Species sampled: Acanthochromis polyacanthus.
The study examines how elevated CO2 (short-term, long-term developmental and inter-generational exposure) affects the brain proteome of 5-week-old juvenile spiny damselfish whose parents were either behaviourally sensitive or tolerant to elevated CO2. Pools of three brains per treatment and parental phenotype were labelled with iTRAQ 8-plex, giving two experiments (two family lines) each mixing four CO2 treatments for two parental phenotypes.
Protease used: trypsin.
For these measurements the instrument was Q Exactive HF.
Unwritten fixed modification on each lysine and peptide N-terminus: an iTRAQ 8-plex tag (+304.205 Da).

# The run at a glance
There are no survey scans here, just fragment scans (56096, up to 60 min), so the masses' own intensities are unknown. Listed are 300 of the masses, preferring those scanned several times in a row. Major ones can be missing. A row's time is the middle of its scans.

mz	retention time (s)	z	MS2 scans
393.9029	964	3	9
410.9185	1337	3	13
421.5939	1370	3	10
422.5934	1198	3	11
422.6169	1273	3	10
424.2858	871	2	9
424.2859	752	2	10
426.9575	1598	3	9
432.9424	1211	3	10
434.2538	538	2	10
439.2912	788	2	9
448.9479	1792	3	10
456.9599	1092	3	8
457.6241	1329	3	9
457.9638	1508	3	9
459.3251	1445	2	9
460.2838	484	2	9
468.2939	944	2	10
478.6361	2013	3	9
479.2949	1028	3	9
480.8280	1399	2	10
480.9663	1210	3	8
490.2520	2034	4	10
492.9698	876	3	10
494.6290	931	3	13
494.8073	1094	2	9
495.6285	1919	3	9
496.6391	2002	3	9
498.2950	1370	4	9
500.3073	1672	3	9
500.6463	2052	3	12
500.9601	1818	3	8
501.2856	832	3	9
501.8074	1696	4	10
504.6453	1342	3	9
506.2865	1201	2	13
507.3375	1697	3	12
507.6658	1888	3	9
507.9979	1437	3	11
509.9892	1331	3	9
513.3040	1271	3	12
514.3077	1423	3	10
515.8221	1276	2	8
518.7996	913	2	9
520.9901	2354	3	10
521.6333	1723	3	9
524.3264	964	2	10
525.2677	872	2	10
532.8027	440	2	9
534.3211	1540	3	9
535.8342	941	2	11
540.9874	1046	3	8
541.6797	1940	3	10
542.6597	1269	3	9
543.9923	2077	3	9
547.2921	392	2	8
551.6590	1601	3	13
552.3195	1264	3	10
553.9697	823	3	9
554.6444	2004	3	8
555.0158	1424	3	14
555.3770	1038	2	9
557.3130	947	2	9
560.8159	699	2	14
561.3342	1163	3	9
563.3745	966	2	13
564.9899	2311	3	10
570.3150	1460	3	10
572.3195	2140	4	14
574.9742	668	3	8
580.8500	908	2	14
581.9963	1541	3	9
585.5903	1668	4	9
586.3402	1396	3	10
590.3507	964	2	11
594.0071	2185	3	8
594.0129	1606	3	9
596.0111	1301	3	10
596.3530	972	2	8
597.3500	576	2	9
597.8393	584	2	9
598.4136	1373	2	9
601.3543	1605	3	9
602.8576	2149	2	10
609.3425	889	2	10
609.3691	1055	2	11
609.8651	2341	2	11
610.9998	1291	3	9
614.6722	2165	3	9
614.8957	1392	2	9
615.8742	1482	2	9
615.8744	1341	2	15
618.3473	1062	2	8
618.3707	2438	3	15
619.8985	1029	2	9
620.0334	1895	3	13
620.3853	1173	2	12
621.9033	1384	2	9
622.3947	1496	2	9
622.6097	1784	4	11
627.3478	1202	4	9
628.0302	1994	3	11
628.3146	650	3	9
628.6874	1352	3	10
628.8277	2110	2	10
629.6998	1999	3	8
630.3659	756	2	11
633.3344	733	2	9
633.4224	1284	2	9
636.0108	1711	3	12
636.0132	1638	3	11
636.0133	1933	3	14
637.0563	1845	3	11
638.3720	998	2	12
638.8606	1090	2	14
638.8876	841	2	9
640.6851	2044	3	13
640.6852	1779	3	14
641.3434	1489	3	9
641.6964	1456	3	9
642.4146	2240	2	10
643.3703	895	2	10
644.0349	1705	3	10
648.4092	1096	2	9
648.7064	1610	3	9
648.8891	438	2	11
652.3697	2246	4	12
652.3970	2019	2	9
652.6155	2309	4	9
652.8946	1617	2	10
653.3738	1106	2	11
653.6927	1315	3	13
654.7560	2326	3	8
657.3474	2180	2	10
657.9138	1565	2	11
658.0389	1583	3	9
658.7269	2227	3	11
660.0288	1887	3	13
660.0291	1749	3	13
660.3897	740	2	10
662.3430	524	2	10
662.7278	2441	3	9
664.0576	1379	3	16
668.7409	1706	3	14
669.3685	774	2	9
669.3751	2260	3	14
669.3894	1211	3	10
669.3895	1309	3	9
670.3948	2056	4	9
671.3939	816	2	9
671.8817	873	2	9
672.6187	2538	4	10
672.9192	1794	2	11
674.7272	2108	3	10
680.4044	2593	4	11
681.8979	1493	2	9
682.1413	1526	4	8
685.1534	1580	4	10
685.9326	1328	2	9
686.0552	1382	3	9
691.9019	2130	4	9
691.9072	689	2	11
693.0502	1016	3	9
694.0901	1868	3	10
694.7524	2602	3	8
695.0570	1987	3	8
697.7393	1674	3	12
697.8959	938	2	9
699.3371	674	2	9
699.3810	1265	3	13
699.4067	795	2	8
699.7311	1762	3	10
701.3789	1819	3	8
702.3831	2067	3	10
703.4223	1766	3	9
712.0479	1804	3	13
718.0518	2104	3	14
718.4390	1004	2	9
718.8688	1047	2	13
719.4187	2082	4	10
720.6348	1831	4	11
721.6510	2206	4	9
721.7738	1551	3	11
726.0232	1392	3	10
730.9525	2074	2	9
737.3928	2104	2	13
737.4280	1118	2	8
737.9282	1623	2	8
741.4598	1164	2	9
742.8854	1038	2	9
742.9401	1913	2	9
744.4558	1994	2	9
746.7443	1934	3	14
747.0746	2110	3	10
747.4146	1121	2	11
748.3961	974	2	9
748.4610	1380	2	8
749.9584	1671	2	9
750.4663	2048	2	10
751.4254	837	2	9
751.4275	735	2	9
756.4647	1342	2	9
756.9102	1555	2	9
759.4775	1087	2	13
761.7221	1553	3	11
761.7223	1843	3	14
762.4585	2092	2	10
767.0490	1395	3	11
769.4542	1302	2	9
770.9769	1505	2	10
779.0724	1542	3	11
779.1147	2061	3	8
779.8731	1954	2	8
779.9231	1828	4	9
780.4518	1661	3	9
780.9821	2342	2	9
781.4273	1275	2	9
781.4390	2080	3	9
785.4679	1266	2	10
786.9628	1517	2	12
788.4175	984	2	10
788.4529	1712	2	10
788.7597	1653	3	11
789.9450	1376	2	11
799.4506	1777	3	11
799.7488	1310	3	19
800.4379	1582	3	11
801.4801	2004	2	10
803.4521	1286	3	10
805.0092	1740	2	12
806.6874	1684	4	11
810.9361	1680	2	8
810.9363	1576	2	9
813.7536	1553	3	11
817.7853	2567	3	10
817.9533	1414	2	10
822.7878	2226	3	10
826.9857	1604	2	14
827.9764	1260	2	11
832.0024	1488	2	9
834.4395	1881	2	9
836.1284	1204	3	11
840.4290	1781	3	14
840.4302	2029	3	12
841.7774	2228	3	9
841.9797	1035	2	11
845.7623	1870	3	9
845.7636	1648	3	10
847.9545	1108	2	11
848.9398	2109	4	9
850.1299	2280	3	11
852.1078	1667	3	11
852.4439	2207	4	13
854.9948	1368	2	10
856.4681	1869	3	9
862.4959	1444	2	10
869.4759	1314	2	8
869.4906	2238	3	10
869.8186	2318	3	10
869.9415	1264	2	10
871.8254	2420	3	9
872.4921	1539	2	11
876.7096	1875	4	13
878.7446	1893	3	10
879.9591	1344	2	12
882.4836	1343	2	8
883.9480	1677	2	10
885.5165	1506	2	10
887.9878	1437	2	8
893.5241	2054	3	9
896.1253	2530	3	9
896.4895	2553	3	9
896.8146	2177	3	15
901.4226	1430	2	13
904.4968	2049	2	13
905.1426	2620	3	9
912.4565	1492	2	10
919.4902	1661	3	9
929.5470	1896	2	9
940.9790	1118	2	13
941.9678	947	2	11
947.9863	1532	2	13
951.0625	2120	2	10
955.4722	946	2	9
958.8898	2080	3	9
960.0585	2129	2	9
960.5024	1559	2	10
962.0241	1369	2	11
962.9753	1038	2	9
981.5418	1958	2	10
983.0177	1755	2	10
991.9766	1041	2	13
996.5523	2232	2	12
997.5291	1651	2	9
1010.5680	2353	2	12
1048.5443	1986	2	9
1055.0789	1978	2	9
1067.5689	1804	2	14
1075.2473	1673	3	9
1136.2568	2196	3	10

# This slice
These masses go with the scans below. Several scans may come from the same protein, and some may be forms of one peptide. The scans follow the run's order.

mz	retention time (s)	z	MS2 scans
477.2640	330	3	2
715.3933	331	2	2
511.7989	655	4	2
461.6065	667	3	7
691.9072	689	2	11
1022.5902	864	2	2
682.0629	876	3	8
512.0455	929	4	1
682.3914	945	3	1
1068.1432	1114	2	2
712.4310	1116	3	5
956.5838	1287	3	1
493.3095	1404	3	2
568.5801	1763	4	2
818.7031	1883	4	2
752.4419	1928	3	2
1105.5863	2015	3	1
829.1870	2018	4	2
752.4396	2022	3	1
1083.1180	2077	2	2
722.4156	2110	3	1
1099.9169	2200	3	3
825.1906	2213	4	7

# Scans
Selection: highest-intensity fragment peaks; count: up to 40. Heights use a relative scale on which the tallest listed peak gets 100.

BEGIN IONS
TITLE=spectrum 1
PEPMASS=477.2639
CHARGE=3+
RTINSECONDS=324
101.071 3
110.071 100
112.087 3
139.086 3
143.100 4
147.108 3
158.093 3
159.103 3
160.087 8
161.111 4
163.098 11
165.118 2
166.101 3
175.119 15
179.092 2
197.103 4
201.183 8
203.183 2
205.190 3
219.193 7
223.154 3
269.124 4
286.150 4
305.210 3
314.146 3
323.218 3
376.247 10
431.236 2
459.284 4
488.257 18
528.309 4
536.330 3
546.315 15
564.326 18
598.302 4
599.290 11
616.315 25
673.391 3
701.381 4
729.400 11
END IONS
Assignments:
m/z 175.119: y1 +R
m/z 431.236: y4 +GAQ
m/z 488.257: y5 +G
m/z 616.315: y6 +Q
m/z 729.400: y7 +I
m/z 376.247: b1 +A
m/z 564.326: b3 +TS
m/z 701.381: b4 +H
m/z 158.093: y1-NH3
m/z 286.150: y2-NH3
m/z 599.290: y6-NH3
m/z 459.284: b2-H2O
m/z 546.315: b3-H2O
m/z 536.330: a3
m/z 673.391: a4
m/z 314.146: QGGA internal
m/z 101.071: immonium Q
m/z 110.071: immonium H
m/z 112.087: immonium R-NH3
m/z 305.210: tag ion
Putative IDs:
1) ATSHIQGGAQR, 0.99

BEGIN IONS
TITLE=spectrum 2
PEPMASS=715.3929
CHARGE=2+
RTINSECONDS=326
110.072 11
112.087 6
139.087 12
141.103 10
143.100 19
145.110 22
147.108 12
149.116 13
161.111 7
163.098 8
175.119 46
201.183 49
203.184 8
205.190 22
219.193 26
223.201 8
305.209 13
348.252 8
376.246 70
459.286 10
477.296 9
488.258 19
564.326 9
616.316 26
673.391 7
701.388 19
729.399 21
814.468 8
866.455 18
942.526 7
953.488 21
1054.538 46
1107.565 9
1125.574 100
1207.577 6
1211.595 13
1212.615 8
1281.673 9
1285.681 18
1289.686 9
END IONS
The same neutral mass as scan 1, at another charge and at about the same time. Recurring here: scan 1's b1, b3, b4, y1, y5, y6 and y7.
Assignments:
m/z 175.119: y1 +R
m/z 488.258: y5
m/z 616.316: y6 +Q
m/z 729.399: y7 +I
m/z 866.455: y8 +H
m/z 953.488: y9 +S
m/z 1054.538: y10 +T
m/z 376.246: b1 +A
m/z 477.296: b2 +T
m/z 564.326: b3 +S
m/z 701.388: b4 +H
m/z 814.468: b5 +I
m/z 942.526: b6 +Q
m/z 459.286: b2-H2O
m/z 348.252: a1
m/z 673.391: a4
m/z 110.072: immonium H
m/z 112.087: immonium R-NH3
Putative IDs:
1) ATSHIQGGAQR, 0.99

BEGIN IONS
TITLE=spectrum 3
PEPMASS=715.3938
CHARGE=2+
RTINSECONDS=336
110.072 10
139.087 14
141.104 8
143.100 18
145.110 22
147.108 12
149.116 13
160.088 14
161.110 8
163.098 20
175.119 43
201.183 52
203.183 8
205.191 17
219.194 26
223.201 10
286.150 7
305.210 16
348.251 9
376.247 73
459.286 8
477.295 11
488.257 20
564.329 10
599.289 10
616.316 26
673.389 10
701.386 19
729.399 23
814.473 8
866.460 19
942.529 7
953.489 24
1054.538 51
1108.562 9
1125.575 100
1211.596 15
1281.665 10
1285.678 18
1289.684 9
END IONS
The same precursor as scan 2 and at about the same time. Shared peaks include that scan's b6, y1, y5, y6, y7, y8, y9 and y10.
Assignments:
m/z 175.119: y1 +R
m/z 488.257: y5
m/z 616.316: y6 +Q
m/z 729.399: y7 +I
m/z 866.460: y8 +H
m/z 953.489: y9 +S
m/z 1054.538: y10 +T
m/z 376.247: b1 +A
m/z 477.295: b2 +T
m/z 564.329: b3 +S
m/z 701.386: b4 +H
m/z 814.473: b5 +I
m/z 942.529: b6 +Q
m/z 286.150: y2-NH3
m/z 599.289: y6-NH3
m/z 459.286: b2-H2O
m/z 348.251: a1
m/z 673.389: a4
m/z 110.072: immonium H
m/z 305.210: tag ion
Putative IDs:
1) ATSHIQGGAQR, 0.99

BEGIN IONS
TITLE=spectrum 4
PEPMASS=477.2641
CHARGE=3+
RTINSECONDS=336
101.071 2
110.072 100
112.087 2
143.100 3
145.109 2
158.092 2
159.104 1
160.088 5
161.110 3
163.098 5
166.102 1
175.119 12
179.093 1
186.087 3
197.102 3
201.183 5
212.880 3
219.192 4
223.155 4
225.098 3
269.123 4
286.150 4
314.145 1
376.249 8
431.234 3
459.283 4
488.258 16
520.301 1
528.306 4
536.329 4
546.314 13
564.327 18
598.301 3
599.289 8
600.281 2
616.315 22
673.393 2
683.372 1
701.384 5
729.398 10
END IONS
The same precursor as scan 1 and at about the same time. The peaks in common include scan 1's b1, b3, b4, y1, y4, y5, y6 and y7.
Assignments:
m/z 175.119: y1 +R
m/z 431.234: y4 +GAQ
m/z 488.258: y5 +G
m/z 616.315: y6 +Q
m/z 729.398: y7 +I
m/z 376.249: b1 +A
m/z 564.327: b3 +TS
m/z 701.384: b4 +H
m/z 158.092: y1-NH3
m/z 286.150: y2-NH3
m/z 599.289: y6-NH3
m/z 459.283: b2-H2O
m/z 546.314: b3-H2O
m/z 683.372: b4-H2O
m/z 536.329: a3
m/z 673.393: a4
m/z 186.087: QG internal
m/z 197.102: SH-CO internal
m/z 225.098: SH internal
m/z 314.145: QGGA internal
m/z 101.071: immonium Q
m/z 110.072: immonium H
m/z 112.087: immonium R-NH3
Putative IDs:
1) ATSHIQGGAQR, 0.99

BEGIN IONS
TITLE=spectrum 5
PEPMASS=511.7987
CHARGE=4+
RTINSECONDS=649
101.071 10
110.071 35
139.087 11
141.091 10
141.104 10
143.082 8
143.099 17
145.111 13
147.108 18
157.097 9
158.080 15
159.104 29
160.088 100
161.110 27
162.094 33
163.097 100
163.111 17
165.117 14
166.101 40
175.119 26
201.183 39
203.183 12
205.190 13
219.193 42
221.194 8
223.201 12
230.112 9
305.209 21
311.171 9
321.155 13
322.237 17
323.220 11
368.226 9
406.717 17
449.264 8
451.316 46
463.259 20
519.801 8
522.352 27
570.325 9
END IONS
Assignments:
m/z 451.316: y1 +K
m/z 522.352: y2 +A
m/z 570.325: b3 +GAH
m/z 406.717: b5^2+ +QN
m/z 463.259: b6^2+ +I
m/z 519.801: b7^2+ +I
m/z 101.071: immonium Q
m/z 110.071: immonium H
m/z 305.209: tag ion
Putative IDs:
1) GAHQNIIPASTGAAK, 0.90

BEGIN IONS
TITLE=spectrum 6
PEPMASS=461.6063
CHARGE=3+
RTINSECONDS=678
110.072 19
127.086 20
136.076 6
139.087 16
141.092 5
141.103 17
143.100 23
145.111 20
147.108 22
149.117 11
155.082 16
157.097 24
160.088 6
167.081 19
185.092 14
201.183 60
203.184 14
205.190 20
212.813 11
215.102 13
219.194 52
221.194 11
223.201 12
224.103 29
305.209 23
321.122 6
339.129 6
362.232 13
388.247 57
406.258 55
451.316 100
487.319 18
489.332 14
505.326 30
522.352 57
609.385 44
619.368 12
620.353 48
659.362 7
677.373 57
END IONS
Assignments:
m/z 451.316: y1 +K
m/z 522.352: y2 +A
m/z 609.385: y3 +S
m/z 406.258: b1 +T
m/z 505.326: b2 +V
m/z 620.353: b3 +D
m/z 677.373: b4 +G
m/z 487.319: b2-H2O
m/z 659.362: b4-H2O
m/z 127.086: GP-CO internal
m/z 155.082: GP internal
m/z 157.097: PS-CO internal
m/z 167.081: PS-H2O internal
m/z 185.092: PS internal
m/z 215.102: VD internal
m/z 305.209: tag ion
Putative IDs:
1) TVDGPSAK, 0.99

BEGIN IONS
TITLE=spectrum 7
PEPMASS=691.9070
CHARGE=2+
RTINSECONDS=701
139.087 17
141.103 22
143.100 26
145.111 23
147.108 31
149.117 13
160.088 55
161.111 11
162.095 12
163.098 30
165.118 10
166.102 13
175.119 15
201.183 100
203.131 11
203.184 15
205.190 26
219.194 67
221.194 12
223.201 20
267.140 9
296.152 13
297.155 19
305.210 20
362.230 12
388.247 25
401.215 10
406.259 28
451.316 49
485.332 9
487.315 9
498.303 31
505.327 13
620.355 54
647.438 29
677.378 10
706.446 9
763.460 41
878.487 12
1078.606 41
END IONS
The same neutral mass as scan 6, at another charge and at about the same time. The peaks in common include scan 6's b1, b2, b3, b4 and y1.
Assignments:
m/z 451.316: y1 +K
m/z 706.446: y4 +PSA
m/z 763.460: y5 +G
m/z 878.487: y6 +D
m/z 406.259: b1 +T
m/z 505.327: b2 +V
m/z 620.355: b3 +D
m/z 677.378: b4 +G
m/z 487.315: b2-H2O
m/z 305.210: tag ion
Putative IDs:
1) TVDGPSAK, 0.99

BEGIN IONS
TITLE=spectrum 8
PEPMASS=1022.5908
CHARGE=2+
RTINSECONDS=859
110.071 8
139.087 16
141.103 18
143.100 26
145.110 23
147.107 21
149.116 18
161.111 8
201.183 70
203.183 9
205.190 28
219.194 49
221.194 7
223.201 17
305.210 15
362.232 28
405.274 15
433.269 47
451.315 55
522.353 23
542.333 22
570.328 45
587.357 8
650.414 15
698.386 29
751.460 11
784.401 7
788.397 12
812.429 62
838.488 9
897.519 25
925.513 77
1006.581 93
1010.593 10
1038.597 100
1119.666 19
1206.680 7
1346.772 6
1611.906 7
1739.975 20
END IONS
The same neutral mass as scan 5, in a different charge state, but 4 min later. The peaks in common include scan 5's b3, y1 and y2.
Assignments:
m/z 451.315: y1 +K
m/z 522.353: y2 +A
m/z 650.414: y4 +GA
m/z 751.460: y5 +T
m/z 838.488: y6 +S
m/z 1006.581: y8 +PA
m/z 1119.666: y9 +I
m/z 1611.906: y13
m/z 362.232: b1 +G
m/z 433.269: b2 +A
m/z 570.328: b3 +H
m/z 698.386: b4 +Q
m/z 812.429: b5 +N
m/z 925.513: b6 +I
m/z 1038.597: b7 +I
m/z 1206.680: b9 +PA
m/z 405.274: a2
m/z 542.333: a3
m/z 897.519: a6
m/z 110.071: immonium H
m/z 305.210: tag ion
Putative IDs:
1) GAHQNIIPASTGAAK, 0.99

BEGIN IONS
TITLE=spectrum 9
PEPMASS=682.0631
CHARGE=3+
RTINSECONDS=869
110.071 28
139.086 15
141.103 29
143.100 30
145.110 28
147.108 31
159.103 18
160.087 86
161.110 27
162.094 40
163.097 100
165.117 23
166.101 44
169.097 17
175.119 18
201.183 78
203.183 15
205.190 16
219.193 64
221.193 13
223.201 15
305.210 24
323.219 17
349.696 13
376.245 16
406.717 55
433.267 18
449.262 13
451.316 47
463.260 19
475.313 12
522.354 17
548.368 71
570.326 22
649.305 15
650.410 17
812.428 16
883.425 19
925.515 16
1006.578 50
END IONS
The same neutral mass as scan 8, at another charge and at about the same time. Shared peaks include scan 8's b2, b3, b5, b6, y1, y2, y4 and y8.
Assignments:
m/z 451.316: y1 +K
m/z 522.354: y2 +A
m/z 650.410: y4 +GA
m/z 1006.578: y8
m/z 433.267: b2 +GA
m/z 570.326: b3 +H
m/z 349.696: b4^2+ +Q
m/z 812.428: b5 +N
m/z 406.717: b5^2+
m/z 925.515: b6 +I
m/z 463.260: b6^2+
m/z 110.071: immonium H
m/z 305.210: tag ion
Putative IDs:
1) GAHQNIIPASTGAAK, 0.99

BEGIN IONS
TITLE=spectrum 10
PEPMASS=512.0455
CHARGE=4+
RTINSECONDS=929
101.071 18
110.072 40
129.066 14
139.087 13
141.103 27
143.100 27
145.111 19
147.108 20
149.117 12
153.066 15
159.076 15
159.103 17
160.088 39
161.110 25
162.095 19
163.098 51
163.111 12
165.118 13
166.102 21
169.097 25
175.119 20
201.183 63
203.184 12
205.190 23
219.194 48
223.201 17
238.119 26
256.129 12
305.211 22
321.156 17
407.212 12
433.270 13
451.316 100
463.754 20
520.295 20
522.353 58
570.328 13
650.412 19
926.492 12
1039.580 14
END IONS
Relative to scan 9, this peptide measures about 0.99 Da heavier. Recurring here: that scan's b2, b3, y1, y2 and y4. Moved by the same mass, divided by the ion's charge: that scan's b5^2+ to 407.212, b6 to 926.492, b6^2+ to 463.754.
Assignments:
m/z 451.316: y1 +K
m/z 522.353: y2 +A
m/z 650.412: y4 +GA
m/z 433.270: b2 +GA
m/z 570.328: b3 +H
m/z 407.212: b5^2+ +QN(deam)
m/z 926.492: b6 +I
m/z 463.754: b6^2+
m/z 1039.580: b7 +I
m/z 520.295: b7^2+
m/z 238.119: PAS-H2O internal
m/z 256.129: PAS internal
m/z 101.071: immonium Q
m/z 110.072: immonium H
m/z 305.211: tag ion
Putative IDs:
1) GAHQN(deam)IIPASTGAAK, 0.80
2) GAHQ(deam)NIIPASTGAAK, 0.20

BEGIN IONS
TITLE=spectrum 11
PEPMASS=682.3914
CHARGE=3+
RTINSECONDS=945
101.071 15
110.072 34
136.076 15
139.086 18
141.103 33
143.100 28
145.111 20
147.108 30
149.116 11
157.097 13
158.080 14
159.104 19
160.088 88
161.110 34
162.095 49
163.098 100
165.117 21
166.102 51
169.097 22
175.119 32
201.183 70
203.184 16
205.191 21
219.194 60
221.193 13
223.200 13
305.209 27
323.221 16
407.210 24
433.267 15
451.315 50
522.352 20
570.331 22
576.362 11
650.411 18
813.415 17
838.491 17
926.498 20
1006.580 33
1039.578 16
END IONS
Compared with scan 9, this peptide measures about 0.98 Da heavier. Recurring here: scan 9's b2, b3, y1, y2, y4 and y8. Moved by the same mass, divided by the ion's charge: that scan's b5 to 813.415, b5^2+ to 407.210, b6 to 926.498.
Assignments:
m/z 451.315: y1 +K
m/z 522.352: y2 +A
m/z 650.411: y4 +GA
m/z 838.491: y6 +ST
m/z 1006.580: y8 +PA
m/z 433.267: b2 +GA
m/z 570.331: b3 +H
m/z 813.415: b5 +QN(deam)
m/z 407.210: b5^2+
m/z 926.498: b6 +I
m/z 1039.578: b7 +I
m/z 576.362: y3-NH3
m/z 101.071: immonium Q
m/z 110.072: immonium H
m/z 305.209: tag ion
Putative IDs:
1) GAHQN(deam)IIPASTGAAK, 0.80
2) GAHQ(deam)NIIPASTGAAK, 0.15

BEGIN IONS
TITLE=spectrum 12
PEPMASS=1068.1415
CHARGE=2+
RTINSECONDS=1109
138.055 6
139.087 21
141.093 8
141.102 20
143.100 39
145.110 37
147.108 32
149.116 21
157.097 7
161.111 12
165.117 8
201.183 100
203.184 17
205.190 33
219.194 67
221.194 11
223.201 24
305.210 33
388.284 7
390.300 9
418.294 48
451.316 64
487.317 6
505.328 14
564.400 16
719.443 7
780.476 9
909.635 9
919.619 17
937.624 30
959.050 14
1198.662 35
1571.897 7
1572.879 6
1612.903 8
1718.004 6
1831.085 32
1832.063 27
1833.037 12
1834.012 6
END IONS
Assignments:
m/z 451.316: y1 +K
m/z 564.400: y2 +I
m/z 780.476: y4 +SE
m/z 1198.662: y8
m/z 1718.004: y10 +SK
m/z 418.294: b1 +L
m/z 505.328: b2 +S
m/z 937.624: b3 +K
m/z 1571.897: b9
m/z 487.317: b2-H2O
m/z 919.619: b3-H2O
m/z 390.300: a1
m/z 909.635: a3
m/z 305.210: tag ion
Putative IDs:
1) LSKPASYSEIK, 0.99

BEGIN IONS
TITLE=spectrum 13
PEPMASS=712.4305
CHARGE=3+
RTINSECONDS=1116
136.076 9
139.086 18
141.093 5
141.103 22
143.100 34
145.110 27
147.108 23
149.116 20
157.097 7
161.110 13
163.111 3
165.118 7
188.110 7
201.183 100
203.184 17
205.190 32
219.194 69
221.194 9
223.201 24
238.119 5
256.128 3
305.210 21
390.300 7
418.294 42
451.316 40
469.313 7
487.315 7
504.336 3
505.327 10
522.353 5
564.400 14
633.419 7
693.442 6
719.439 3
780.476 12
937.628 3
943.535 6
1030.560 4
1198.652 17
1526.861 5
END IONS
The same neutral mass as scan 12, at another charge and at about the same time. Recurring here: that scan's b1, b2, b3, y1, y2, y4 and y8.
Assignments:
m/z 451.316: y1 +K
m/z 564.400: y2 +I
m/z 693.442: y3 +E
m/z 780.476: y4 +S
m/z 943.535: y5 +Y
m/z 1030.560: y6 +S
m/z 1198.652: y8 +PA
m/z 418.294: b1 +L
m/z 505.327: b2 +S
m/z 937.628: b3 +K
m/z 469.313: b3^2+
m/z 487.315: b2-H2O
m/z 390.300: a1
m/z 238.119: PAS-H2O internal
m/z 256.128: PAS internal
m/z 136.076: immonium Y
m/z 305.210: tag ion
Putative IDs:
1) LSKPASYSEIK, 0.99

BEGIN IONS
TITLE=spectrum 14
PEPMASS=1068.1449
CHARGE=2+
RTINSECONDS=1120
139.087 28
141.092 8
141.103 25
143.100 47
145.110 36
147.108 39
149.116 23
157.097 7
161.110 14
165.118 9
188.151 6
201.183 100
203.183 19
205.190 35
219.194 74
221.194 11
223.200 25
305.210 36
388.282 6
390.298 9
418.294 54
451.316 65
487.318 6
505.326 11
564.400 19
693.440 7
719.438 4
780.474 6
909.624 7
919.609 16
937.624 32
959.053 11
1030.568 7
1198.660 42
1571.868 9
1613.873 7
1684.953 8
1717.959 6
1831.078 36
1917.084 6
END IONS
The same neutral mass as scan 13, at another charge and at about the same time. The peaks in common include scan 13's b2, b3, y1, y2, y3, y4, y6 and y8.
Assignments:
m/z 451.316: y1 +K
m/z 564.400: y2 +I
m/z 693.440: y3 +E
m/z 780.474: y4 +S
m/z 1030.568: y6 +SY
m/z 1198.660: y8 +PA
m/z 418.294: b1 +L
m/z 505.326: b2 +S
m/z 937.624: b3 +K
m/z 1571.868: b9
m/z 1684.953: b10 +I
m/z 487.318: b2-H2O
m/z 919.609: b3-H2O
m/z 390.298: a1
m/z 909.624: a3
m/z 305.210: tag ion
Putative IDs:
1) LSKPASYSEIK, 0.99

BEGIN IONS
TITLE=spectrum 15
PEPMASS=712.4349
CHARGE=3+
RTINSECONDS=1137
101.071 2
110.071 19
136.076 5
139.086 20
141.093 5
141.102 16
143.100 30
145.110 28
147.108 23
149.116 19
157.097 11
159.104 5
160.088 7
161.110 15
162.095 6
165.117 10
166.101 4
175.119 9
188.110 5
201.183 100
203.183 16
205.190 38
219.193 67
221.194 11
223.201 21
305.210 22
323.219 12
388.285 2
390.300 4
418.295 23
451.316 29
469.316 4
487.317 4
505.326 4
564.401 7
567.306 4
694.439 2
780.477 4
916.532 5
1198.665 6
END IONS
The same neutral mass as scan 14, at another charge and at about the same time. Recurring here: that scan's b1, b2, y1, y2, y4 and y8.
Assignments:
m/z 451.316: y1 +K
m/z 564.401: y2 +I
m/z 780.477: y4 +SE
m/z 1198.665: y8
m/z 418.295: b1 +L
m/z 505.326: b2 +S
m/z 469.316: b3^2+ +K
m/z 487.317: b2-H2O
m/z 390.300: a1
m/z 136.076: immonium Y
m/z 305.210: tag ion
Putative IDs:
1) LSKPASYSEIK, 0.90

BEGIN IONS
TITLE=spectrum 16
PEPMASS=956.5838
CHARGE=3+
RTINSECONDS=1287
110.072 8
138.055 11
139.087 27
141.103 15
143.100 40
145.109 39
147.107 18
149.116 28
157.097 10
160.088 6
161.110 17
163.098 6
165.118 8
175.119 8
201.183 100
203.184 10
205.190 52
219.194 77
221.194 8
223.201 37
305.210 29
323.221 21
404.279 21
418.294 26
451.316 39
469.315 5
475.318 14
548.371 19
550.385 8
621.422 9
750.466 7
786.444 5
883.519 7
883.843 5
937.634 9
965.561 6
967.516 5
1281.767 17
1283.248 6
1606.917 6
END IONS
Assignments:
m/z 451.316: y1 +K
m/z 550.385: y2 +V
m/z 621.422: y3 +A
m/z 750.466: y4 +E
m/z 965.561: y12^2+
m/z 418.294: b1 +L
m/z 937.634: b3 +SK
m/z 469.315: b3^2+
m/z 786.444: b9^2+
m/z 305.210: tag ion
Putative IDs:
1) LSKPASYSEIKEAVK isolated at M+1, 0.90

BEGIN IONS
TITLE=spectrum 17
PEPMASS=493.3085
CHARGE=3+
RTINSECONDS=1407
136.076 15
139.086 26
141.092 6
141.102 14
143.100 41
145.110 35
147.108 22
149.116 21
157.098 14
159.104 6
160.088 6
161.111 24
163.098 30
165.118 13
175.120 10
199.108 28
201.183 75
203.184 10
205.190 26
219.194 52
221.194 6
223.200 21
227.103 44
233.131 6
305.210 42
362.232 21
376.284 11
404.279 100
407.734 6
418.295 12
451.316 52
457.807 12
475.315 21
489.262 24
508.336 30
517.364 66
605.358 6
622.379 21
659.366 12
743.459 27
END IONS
Assignments:
m/z 451.316: y1 +K
m/z 508.336: y2 +G
m/z 622.379: y3 +N
m/z 404.279: b1 +V
m/z 517.364: b2 +I
m/z 743.459: b4 +PE
m/z 605.358: y3-NH3
m/z 376.284: a1
m/z 305.210: tag ion
Putative IDs:
1) VIPELNGK, 0.99

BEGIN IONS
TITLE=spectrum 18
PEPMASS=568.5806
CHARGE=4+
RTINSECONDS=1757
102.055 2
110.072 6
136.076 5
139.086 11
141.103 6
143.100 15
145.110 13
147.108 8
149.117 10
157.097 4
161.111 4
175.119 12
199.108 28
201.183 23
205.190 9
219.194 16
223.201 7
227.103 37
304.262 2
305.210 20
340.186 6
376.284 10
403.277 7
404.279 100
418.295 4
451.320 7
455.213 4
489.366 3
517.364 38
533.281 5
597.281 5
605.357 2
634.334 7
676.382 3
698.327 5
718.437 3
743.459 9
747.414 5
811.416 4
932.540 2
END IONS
Compared with scan 17, this peptide measures about 793.39 Da heavier. The peaks in common include scan 17's b1, b2 and b4.
Assignments:
m/z 175.119: y1 +R
m/z 597.281: y5
m/z 698.327: y6 +T
m/z 811.416: y7 +L
m/z 404.279: b1 +V
m/z 517.364: b2 +I
m/z 743.459: b4 +PE
m/z 533.281: y5-CH4SO
m/z 747.414: y7-CH4SO
m/z 376.284: a1
m/z 489.366: a2
m/z 199.108: PE-CO internal
m/z 227.103: PE internal
m/z 340.186: IPE internal
m/z 455.213: PELN(deam) internal
m/z 605.357: N(deam)GK internal
m/z 718.437: LN(deam)GK internal
m/z 102.055: immonium E
m/z 305.210: tag ion
Putative IDs:
1) VIPELN(deam)GKLTGM(ox)AFR, 0.85
2) something else, 0.15

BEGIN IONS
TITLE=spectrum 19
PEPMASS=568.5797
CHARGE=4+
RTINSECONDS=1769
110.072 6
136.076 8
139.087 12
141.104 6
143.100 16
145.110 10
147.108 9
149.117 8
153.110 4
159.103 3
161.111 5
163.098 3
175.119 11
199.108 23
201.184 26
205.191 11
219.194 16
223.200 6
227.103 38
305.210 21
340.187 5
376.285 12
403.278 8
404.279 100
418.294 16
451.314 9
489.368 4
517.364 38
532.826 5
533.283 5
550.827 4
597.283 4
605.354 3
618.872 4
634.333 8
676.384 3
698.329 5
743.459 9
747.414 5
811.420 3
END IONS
Same precursor as scan 18 and at about the same time. Recurring here: that scan's b1, b2, b4, y1, y5, y6 and y7.
Assignments:
m/z 175.119: y1 +R
m/z 597.283: y5
m/z 698.329: y6 +T
m/z 811.420: y7 +L
m/z 404.279: b1 +V
m/z 517.364: b2 +I
m/z 743.459: b4 +PE
m/z 533.283: y5-CH4SO
m/z 634.333: y6-CH4SO
m/z 747.414: y7-CH4SO
m/z 376.285: a1
m/z 489.368: a2
m/z 340.187: IPE internal
m/z 605.354: N(deam)GK internal
m/z 305.210: tag ion
Putative IDs:
1) VIPELN(deam)GKLTGM(ox)AFR, 0.85
2) something else, 0.15

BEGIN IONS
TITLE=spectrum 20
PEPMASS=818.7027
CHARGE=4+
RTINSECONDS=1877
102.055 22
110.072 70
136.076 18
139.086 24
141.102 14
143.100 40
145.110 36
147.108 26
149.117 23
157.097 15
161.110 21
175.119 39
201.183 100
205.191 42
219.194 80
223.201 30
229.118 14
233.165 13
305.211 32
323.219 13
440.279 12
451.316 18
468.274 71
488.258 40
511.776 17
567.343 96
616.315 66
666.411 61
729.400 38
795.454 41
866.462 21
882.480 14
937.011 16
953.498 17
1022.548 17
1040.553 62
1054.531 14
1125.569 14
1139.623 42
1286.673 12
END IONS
Relative to scan 3, the neutral mass is about 1842.01 Da heavier. Recurring here: scan 3's y1, y5, y6, y7, y8, y9 and y10.
Assignments:
m/z 175.119: y1 +R
m/z 488.258: y5
m/z 616.315: y6 +Q
m/z 729.400: y7 +I
m/z 866.462: y8 +H
m/z 953.498: y9 +S
m/z 1054.531: y10 +T
m/z 1125.569: y11 +A
m/z 937.011: y15^2+
m/z 468.274: b1 +Y
m/z 567.343: b2 +V
m/z 666.411: b3 +V
m/z 795.454: b4 +E
m/z 882.480: b5 +S
m/z 1040.553: b7 +TG
m/z 1139.623: b8 +V
m/z 1286.673: b9 +F
m/z 1022.548: b7-H2O
m/z 440.279: a1
m/z 157.097: GV internal
m/z 229.118: VE internal
m/z 102.055: immonium E
m/z 110.072: immonium H
m/z 136.076: immonium Y
m/z 305.211: tag ion
Putative IDs:
1) YVVESTGVFLSIDKATSHIQGGAQR, 0.99

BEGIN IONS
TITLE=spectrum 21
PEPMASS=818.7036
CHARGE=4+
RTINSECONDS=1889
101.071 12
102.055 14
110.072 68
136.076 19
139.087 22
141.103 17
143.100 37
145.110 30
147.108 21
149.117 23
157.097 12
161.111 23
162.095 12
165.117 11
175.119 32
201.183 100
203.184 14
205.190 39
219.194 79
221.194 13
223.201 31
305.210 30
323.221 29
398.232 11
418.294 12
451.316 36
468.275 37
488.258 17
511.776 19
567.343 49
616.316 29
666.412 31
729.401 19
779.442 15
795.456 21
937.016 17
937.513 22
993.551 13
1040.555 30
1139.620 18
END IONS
The same precursor as scan 20 and at about the same time. The peaks in common include that scan's b4, b7, b8, y1, y5, y6, y7 and y15^2+.
Assignments:
m/z 175.119: y1 +R
m/z 488.258: y5
m/z 616.316: y6 +Q
m/z 729.401: y7 +I
m/z 779.442: y12^2+
m/z 937.016: y15^2+ +SID
m/z 993.551: y16^2+ +L
m/z 468.275: b1 +Y
m/z 567.343: b2 +V
m/z 666.412: b3 +V
m/z 795.456: b4 +E
m/z 1040.555: b7 +STG
m/z 1139.620: b8 +V
m/z 101.071: immonium Q
m/z 102.055: immonium E
m/z 110.072: immonium H
m/z 136.076: immonium Y
m/z 305.210: tag ion
m/z 937.513: y15^2+ 13C
Putative IDs:
1) YVVESTGVFLSIDKATSHIQGGAQR, 0.99

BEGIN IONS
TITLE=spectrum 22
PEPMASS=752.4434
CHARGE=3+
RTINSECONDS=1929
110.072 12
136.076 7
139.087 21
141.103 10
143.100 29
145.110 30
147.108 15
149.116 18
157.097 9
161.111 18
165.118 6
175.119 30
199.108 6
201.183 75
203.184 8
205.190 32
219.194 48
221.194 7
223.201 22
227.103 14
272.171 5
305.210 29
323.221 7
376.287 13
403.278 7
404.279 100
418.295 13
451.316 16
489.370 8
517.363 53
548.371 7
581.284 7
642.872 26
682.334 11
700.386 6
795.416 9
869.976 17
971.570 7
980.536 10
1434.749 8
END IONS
Compared with scan 19, the neutral mass is about 15.98 Da lighter. Shared peaks include scan 19's b1, b2 and y1. Moved by the same mass: scan 19's y6 to 682.334.
Assignments:
m/z 175.119: y1 +R
m/z 581.284: y5
m/z 682.334: y6 +T
m/z 795.416: y7 +L
m/z 642.872: y9^2+ +GK
m/z 700.386: y10^2+ +N(deam)
m/z 869.976: y13^2+ +PEL
m/z 404.279: b1 +V
m/z 517.363: b2 +I
m/z 971.570: b6
m/z 376.287: a1
m/z 489.370: a2
m/z 305.210: tag ion
Putative IDs:
1) VIPELN(deam)GKLTGMAFR, 0.99

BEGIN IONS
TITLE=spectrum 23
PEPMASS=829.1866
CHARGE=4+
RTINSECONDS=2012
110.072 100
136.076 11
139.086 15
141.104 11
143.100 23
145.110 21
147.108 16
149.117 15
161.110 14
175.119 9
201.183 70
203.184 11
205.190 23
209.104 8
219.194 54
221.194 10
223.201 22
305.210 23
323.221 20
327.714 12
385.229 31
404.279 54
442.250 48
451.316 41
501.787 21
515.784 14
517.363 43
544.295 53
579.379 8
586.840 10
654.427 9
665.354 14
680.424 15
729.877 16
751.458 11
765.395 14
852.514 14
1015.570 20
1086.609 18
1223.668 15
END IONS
Assignments:
m/z 451.316: y1 +K
m/z 579.379: y2 +Q
m/z 680.424: y3 +T
m/z 751.458: y4 +A
m/z 852.514: y5 +T
m/z 1015.570: y6 +Y
m/z 1086.609: y7 +A
m/z 1223.668: y8 +H
m/z 404.279: b1 +V
m/z 517.363: b2 +I
m/z 654.427: b3 +H
m/z 327.714: b3^2+
m/z 385.229: b4^2+ +D
m/z 442.250: b5^2+ +N
m/z 515.784: b6^2+ +F
m/z 544.295: b7^2+ +G
m/z 665.354: b9^2+ +IE
m/z 729.877: b10^2+ +E
m/z 765.395: b11^2+ +A
m/z 209.104: HA internal
m/z 110.072: immonium H
m/z 136.076: immonium Y
m/z 305.210: tag ion
Putative IDs:
1) VIHDNFGIEEALM(ox)TTVHAYTATQK, 0.99

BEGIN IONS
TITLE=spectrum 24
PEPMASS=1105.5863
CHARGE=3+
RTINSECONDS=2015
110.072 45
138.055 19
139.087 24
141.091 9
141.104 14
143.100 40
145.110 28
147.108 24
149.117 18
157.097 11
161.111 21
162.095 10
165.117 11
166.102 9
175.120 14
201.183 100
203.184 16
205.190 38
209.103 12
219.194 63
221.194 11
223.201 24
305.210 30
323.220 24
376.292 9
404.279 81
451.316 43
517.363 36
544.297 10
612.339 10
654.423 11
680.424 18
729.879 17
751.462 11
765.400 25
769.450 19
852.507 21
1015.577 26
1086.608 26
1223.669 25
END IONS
Assignments:
m/z 451.316: y1 +K
m/z 680.424: y3 +TQ
m/z 751.462: y4 +A
m/z 852.507: y5 +T
m/z 1015.577: y6 +Y
m/z 1086.608: y7 +A
m/z 1223.669: y8 +H
m/z 612.339: y8^2+
m/z 404.279: b1 +V
m/z 517.363: b2 +I
m/z 654.423: b3 +H
m/z 769.450: b4 +D
m/z 544.297: b7^2+ +NFG
m/z 729.879: b10^2+ +IEE
m/z 765.400: b11^2+ +A
m/z 209.103: HA internal
m/z 110.072: immonium H
m/z 305.210: tag ion
Putative IDs:
1) VIHDNFGIEEALM(ox)TTVHAYTATQK isolated at M+1, 0.99

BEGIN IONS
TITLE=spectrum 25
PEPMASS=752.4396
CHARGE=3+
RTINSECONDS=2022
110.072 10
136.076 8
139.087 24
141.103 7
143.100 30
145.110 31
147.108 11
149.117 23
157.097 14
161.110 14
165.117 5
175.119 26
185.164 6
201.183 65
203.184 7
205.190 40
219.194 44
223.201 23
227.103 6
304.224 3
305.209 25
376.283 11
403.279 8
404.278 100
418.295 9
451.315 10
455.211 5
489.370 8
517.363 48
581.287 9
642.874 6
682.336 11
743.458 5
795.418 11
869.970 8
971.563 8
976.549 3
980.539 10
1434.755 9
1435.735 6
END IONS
Same precursor as scan 22, but 2 min later. The peaks in common include scan 22's b2, b6, y1, y5, y6, y7, y9^2+ and y13^2+.
Assignments:
m/z 175.119: y1 +R
m/z 581.287: y5
m/z 682.336: y6 +T
m/z 795.418: y7 +L
m/z 642.874: y9^2+ +GK
m/z 869.970: y13^2+
m/z 404.278: b1 +V
m/z 517.363: b2 +I
m/z 743.458: b4 +PE
m/z 971.563: b6 +LN(deam)
m/z 376.283: a1
m/z 489.370: a2
m/z 455.211: PELN(deam) internal
m/z 305.209: tag ion
Putative IDs:
1) VIPELN(deam)GKLTGMAFR, 0.90

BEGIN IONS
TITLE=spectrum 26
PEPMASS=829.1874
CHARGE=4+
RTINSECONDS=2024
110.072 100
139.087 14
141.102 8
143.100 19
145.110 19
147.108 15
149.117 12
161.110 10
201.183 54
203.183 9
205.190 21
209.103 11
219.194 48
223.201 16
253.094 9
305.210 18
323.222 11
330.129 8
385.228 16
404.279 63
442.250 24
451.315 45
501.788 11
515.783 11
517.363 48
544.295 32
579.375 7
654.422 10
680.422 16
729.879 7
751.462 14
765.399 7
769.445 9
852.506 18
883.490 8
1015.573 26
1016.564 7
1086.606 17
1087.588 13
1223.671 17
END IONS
The same precursor as scan 23 and at about the same time. Shared peaks include scan 23's y1, y2, y3, y4, y5, y6, y7 and y8.
Assignments:
m/z 451.315: y1 +K
m/z 579.375: y2 +Q
m/z 680.422: y3 +T
m/z 751.462: y4 +A
m/z 852.506: y5 +T
m/z 1015.573: y6 +Y
m/z 1086.606: y7 +A
m/z 1223.671: y8 +H
m/z 404.279: b1 +V
m/z 517.363: b2 +I
m/z 654.422: b3 +H
m/z 769.445: b4 +D
m/z 385.228: b4^2+
m/z 883.490: b5 +N
m/z 442.250: b5^2+
m/z 515.783: b6^2+ +F
m/z 1087.588: b7 +G
m/z 544.295: b7^2+
m/z 729.879: b10^2+ +IEE
m/z 765.399: b11^2+ +A
m/z 209.103: HA internal
m/z 253.094: HD internal
m/z 330.129: EEA internal
m/z 110.072: immonium H
m/z 305.210: tag ion
Putative IDs:
1) VIHDNFGIEEALM(ox)TTVHAYTATQK, 0.99

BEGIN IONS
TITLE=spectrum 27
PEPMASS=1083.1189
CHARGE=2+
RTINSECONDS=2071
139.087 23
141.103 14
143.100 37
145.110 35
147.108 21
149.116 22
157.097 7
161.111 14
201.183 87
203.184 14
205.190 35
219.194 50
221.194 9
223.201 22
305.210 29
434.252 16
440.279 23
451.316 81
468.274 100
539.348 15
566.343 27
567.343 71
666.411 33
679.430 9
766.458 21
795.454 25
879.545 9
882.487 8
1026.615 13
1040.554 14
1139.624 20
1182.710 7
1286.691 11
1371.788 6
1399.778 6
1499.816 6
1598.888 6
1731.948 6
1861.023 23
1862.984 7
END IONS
Relative to scan 20, this peptide measures about 1106.56 Da lighter. The peaks in common include that scan's b1, b2, b3, b4, b5, b7, b8 and b9.
Assignments:
m/z 451.316: y1 +K
m/z 566.343: y2 +D
m/z 679.430: y3 +I
m/z 766.458: y4 +S
m/z 879.545: y5 +L
m/z 1026.615: y6 +F
m/z 1182.710: y8 +GV
m/z 1499.816: y11 +EST
m/z 1598.888: y12 +V
m/z 468.274: b1 +Y
m/z 567.343: b2 +V
m/z 666.411: b3 +V
m/z 795.454: b4 +E
m/z 882.487: b5 +S
m/z 1040.554: b7 +TG
m/z 1139.624: b8 +V
m/z 1286.691: b9 +F
m/z 1399.778: b10 +L
m/z 440.279: a1
m/z 539.348: a2
m/z 1371.788: a10
m/z 157.097: GV internal
m/z 305.210: tag ion
Putative IDs:
1) YVVESTGVFLSIDK, 0.99

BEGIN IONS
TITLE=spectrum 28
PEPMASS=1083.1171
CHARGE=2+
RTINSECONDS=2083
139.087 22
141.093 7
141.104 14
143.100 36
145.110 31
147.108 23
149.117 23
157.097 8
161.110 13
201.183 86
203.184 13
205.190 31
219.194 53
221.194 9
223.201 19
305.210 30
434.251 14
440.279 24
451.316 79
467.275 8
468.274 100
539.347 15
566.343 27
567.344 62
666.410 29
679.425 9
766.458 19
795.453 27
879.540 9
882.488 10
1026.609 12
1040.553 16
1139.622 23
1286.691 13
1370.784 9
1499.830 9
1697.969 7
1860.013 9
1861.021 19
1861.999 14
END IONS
Same precursor as scan 27 and at about the same time. Recurring here: that scan's b9, y1, y2, y3, y4, y5, y6 and y11.
Assignments:
m/z 451.316: y1 +K
m/z 566.343: y2 +D
m/z 679.425: y3 +I
m/z 766.458: y4 +S
m/z 879.540: y5 +L
m/z 1026.609: y6 +F
m/z 1370.784: y10
m/z 1499.830: y11 +E
m/z 1697.969: y13 +VV
m/z 468.274: b1 +Y
m/z 567.344: b2 +V
m/z 666.410: b3 +V
m/z 795.453: b4 +E
m/z 882.488: b5 +S
m/z 1040.553: b7 +TG
m/z 1139.622: b8 +V
m/z 1286.691: b9 +F
m/z 440.279: a1
m/z 539.347: a2
m/z 157.097: GV internal
m/z 305.210: tag ion
Putative IDs:
1) YVVESTGVFLSIDK, 0.99

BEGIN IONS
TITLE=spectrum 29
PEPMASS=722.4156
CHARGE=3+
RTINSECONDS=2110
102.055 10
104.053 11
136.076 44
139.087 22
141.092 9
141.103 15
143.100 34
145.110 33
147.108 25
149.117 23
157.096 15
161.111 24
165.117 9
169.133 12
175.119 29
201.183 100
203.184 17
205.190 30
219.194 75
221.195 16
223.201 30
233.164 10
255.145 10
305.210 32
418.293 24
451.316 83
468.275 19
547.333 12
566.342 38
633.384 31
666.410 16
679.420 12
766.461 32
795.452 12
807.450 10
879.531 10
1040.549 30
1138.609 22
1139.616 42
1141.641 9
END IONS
The same neutral mass as scan 27, in a different charge state. Shared peaks include scan 27's b4, b7, b8, y1, y2, y3, y4 and y5.
Assignments:
m/z 451.316: y1 +K
m/z 566.342: y2 +D
m/z 679.420: y3 +I
m/z 766.461: y4 +S
m/z 879.531: y5 +L
m/z 468.275: b1 +Y
m/z 666.410: b3 +VV
m/z 795.452: b4 +E
m/z 1040.549: b7 +STG
m/z 1139.616: b8 +V
m/z 102.055: immonium E
m/z 136.076: immonium Y
m/z 305.210: tag ion
Putative IDs:
1) YVVESTGVFLSIDK, 0.99

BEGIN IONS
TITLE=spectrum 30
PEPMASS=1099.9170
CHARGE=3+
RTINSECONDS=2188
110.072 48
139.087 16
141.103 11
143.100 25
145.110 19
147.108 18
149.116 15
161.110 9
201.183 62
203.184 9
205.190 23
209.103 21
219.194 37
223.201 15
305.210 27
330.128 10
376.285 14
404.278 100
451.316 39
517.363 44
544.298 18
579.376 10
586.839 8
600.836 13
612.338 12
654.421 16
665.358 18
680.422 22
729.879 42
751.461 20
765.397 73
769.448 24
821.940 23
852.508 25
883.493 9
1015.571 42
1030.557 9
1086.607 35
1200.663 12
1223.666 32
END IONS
Compared with scan 23, this peptide measures about 15.99 Da lighter. Shared peaks include that scan's y1, y2, y3, y4, y5, y6, y7 and y8.
Assignments:
m/z 451.316: y1 +K
m/z 579.376: y2 +Q
m/z 680.422: y3 +T
m/z 751.461: y4 +A
m/z 852.508: y5 +T
m/z 1015.571: y6 +Y
m/z 1086.607: y7 +A
m/z 1223.666: y8 +H
m/z 612.338: y8^2+
m/z 404.278: b1 +V
m/z 517.363: b2 +I
m/z 654.421: b3 +H
m/z 769.448: b4 +D
m/z 883.493: b5 +N
m/z 1030.557: b6 +F
m/z 544.298: b7^2+ +G
m/z 1200.663: b8 +I
m/z 600.836: b8^2+
m/z 665.358: b9^2+ +E
m/z 729.879: b10^2+ +E
m/z 765.397: b11^2+ +A
m/z 821.940: b12^2+ +L
m/z 376.285: a1
m/z 209.103: HA internal
m/z 330.128: EEA internal
m/z 110.072: immonium H
m/z 305.210: tag ion
Putative IDs:
1) VIHDNFGIEEALMTTVHAYTATQK, 0.99

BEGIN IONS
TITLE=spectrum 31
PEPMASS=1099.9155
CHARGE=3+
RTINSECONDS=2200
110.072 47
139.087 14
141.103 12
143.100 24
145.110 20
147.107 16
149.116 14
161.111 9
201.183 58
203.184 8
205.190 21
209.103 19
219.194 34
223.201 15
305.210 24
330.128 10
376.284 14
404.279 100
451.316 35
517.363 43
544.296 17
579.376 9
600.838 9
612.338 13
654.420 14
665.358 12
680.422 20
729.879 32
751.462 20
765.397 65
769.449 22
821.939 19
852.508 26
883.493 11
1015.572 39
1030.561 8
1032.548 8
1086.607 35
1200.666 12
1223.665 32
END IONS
Same precursor as scan 30 and at about the same time. Recurring here: scan 30's y2, y3, y4, y5, y6, y7, y8 and y8^2+.
Assignments:
m/z 451.316: y1 +K
m/z 579.376: y2 +Q
m/z 680.422: y3 +T
m/z 751.462: y4 +A
m/z 852.508: y5 +T
m/z 1015.572: y6 +Y
m/z 1086.607: y7 +A
m/z 1223.665: y8 +H
m/z 612.338: y8^2+
m/z 404.279: b1 +V
m/z 517.363: b2 +I
m/z 654.420: b3 +H
m/z 769.449: b4 +D
m/z 883.493: b5 +N
m/z 1030.561: b6 +F
m/z 544.296: b7^2+ +G
m/z 1200.666: b8 +I
m/z 600.838: b8^2+
m/z 665.358: b9^2+ +E
m/z 729.879: b10^2+ +E
m/z 765.397: b11^2+ +A
m/z 821.939: b12^2+ +L
m/z 376.284: a1
m/z 209.103: HA internal
m/z 330.128: EEA internal
m/z 110.072: immonium H
m/z 305.210: tag ion
Putative IDs:
1) VIHDNFGIEEALMTTVHAYTATQK, 0.99

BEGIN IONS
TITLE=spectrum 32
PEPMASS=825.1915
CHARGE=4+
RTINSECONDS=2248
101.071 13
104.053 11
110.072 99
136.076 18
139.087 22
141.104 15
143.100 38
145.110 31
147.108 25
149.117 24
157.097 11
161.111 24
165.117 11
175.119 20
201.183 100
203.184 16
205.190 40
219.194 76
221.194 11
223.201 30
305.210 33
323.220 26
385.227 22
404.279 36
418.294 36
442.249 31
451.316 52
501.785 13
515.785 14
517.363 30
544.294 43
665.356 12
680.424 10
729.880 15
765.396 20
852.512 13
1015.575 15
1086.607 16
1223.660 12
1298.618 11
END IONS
Same neutral mass as scan 30, in a different charge state. Shared peaks include that scan's b10^2+, b11^2+, y1, y3, y5, y6, y7 and y8.
Assignments:
m/z 451.316: y1 +K
m/z 680.424: y3 +TQ
m/z 852.512: y5 +TA
m/z 1015.575: y6 +Y
m/z 1086.607: y7 +A
m/z 1223.660: y8 +H
m/z 404.279: b1 +V
m/z 517.363: b2 +I
m/z 385.227: b4^2+ +HD
m/z 442.249: b5^2+ +N
m/z 515.785: b6^2+ +F
m/z 544.294: b7^2+ +G
m/z 665.356: b9^2+ +IE
m/z 729.880: b10^2+ +E
m/z 765.396: b11^2+ +A
m/z 101.071: immonium Q
m/z 104.053: immonium M
m/z 110.072: immonium H
m/z 136.076: immonium Y
m/z 305.210: tag ion
Putative IDs:
1) VIHDNFGIEEALMTTVHAYTATQK, 0.99

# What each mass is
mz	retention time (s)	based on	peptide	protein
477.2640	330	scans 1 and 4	ATSHIQGGAQR	Glyceraldehyde-3-phosphate dehydrogenase (A0A3Q1FAW6)
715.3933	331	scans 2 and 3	ATSHIQGGAQR	Glyceraldehyde-3-phosphate dehydrogenase (A0A3Q1FAW6)
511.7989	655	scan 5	GAHQNIIPASTGAAK	Glyceraldehyde-3-phosphate dehydrogenase (A0A3Q1FAW6)
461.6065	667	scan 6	TVDGPSAK	Glyceraldehyde-3-phosphate dehydrogenase (A0A3Q1FAW6)
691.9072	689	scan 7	TVDGPSAK	Glyceraldehyde-3-phosphate dehydrogenase (A0A3Q1FAW6)
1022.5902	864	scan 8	GAHQNIIPASTGAAK	Glyceraldehyde-3-phosphate dehydrogenase (A0A3Q1FAW6)
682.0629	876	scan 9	GAHQNIIPASTGAAK	Glyceraldehyde-3-phosphate dehydrogenase (A0A3Q1FAW6)
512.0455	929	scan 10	GAHQN(deam)IIPASTGAAK (site uncertain)	Glyceraldehyde-3-phosphate dehydrogenase (A0A3Q1FAW6)
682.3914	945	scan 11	GAHQN(deam)IIPASTGAAK (site uncertain)	Glyceraldehyde-3-phosphate dehydrogenase (A0A3Q1FAW6)
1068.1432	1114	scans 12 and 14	LSKPASYSEIK	Glyceraldehyde-3-phosphate dehydrogenase (A0A3Q1FAW6)
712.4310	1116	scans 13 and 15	LSKPASYSEIK	Glyceraldehyde-3-phosphate dehydrogenase (A0A3Q1FAW6)
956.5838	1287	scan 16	LSKPASYSEIKEAVK isolated at M+1	Glyceraldehyde-3-phosphate dehydrogenase (A0A3Q1FAW6)
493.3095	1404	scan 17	VIPELNGK	Glyceraldehyde-3-phosphate dehydrogenase (A0A3Q1FAW6)
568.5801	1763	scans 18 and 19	VIPELN(deam)GKLTGM(ox)AFR	Glyceraldehyde-3-phosphate dehydrogenase (A0A3Q1FAW6)
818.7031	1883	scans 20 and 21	YVVESTGVFLSIDKATSHIQGGAQR	Glyceraldehyde-3-phosphate dehydrogenase (A0A3Q1FAW6)
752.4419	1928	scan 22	VIPELN(deam)GKLTGMAFR	Glyceraldehyde-3-phosphate dehydrogenase (A0A3Q1FAW6)
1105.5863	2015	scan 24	VIHDNFGIEEALM(ox)TTVHAYTATQK isolated at M+1	Glyceraldehyde-3-phosphate dehydrogenase (A0A3Q1FAW6)
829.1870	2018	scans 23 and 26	VIHDNFGIEEALM(ox)TTVHAYTATQK	Glyceraldehyde-3-phosphate dehydrogenase (A0A3Q1FAW6)
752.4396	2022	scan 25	VIPELN(deam)GKLTGMAFR	Glyceraldehyde-3-phosphate dehydrogenase (A0A3Q1FAW6)
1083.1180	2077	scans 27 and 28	YVVESTGVFLSIDK	Glyceraldehyde-3-phosphate dehydrogenase (A0A3Q1FAW6)
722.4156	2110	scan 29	YVVESTGVFLSIDK	Glyceraldehyde-3-phosphate dehydrogenase (A0A3Q1FAW6)
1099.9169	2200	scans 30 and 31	VIHDNFGIEEALMTTVHAYTATQK	Glyceraldehyde-3-phosphate dehydrogenase (A0A3Q1FAW6)
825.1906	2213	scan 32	VIHDNFGIEEALMTTVHAYTATQK	Glyceraldehyde-3-phosphate dehydrogenase (A0A3Q1FAW6)

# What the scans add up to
- Scans 1, 2, 3, 4, 5, 6, 7, 8, 9, 10, 11, 12, 13, 14, 15, 16, 17, 18, 19, 20, 21, 22, 23, 24, 25, 26, 27, 28, 29, 30, 31 and 32: 10 peptides of Glyceraldehyde-3-phosphate dehydrogenase (A0A3Q1FAW6). These scans cover residues 93-117, 163-194, 201-215, 220-234 and 249-263 of its 335 residues.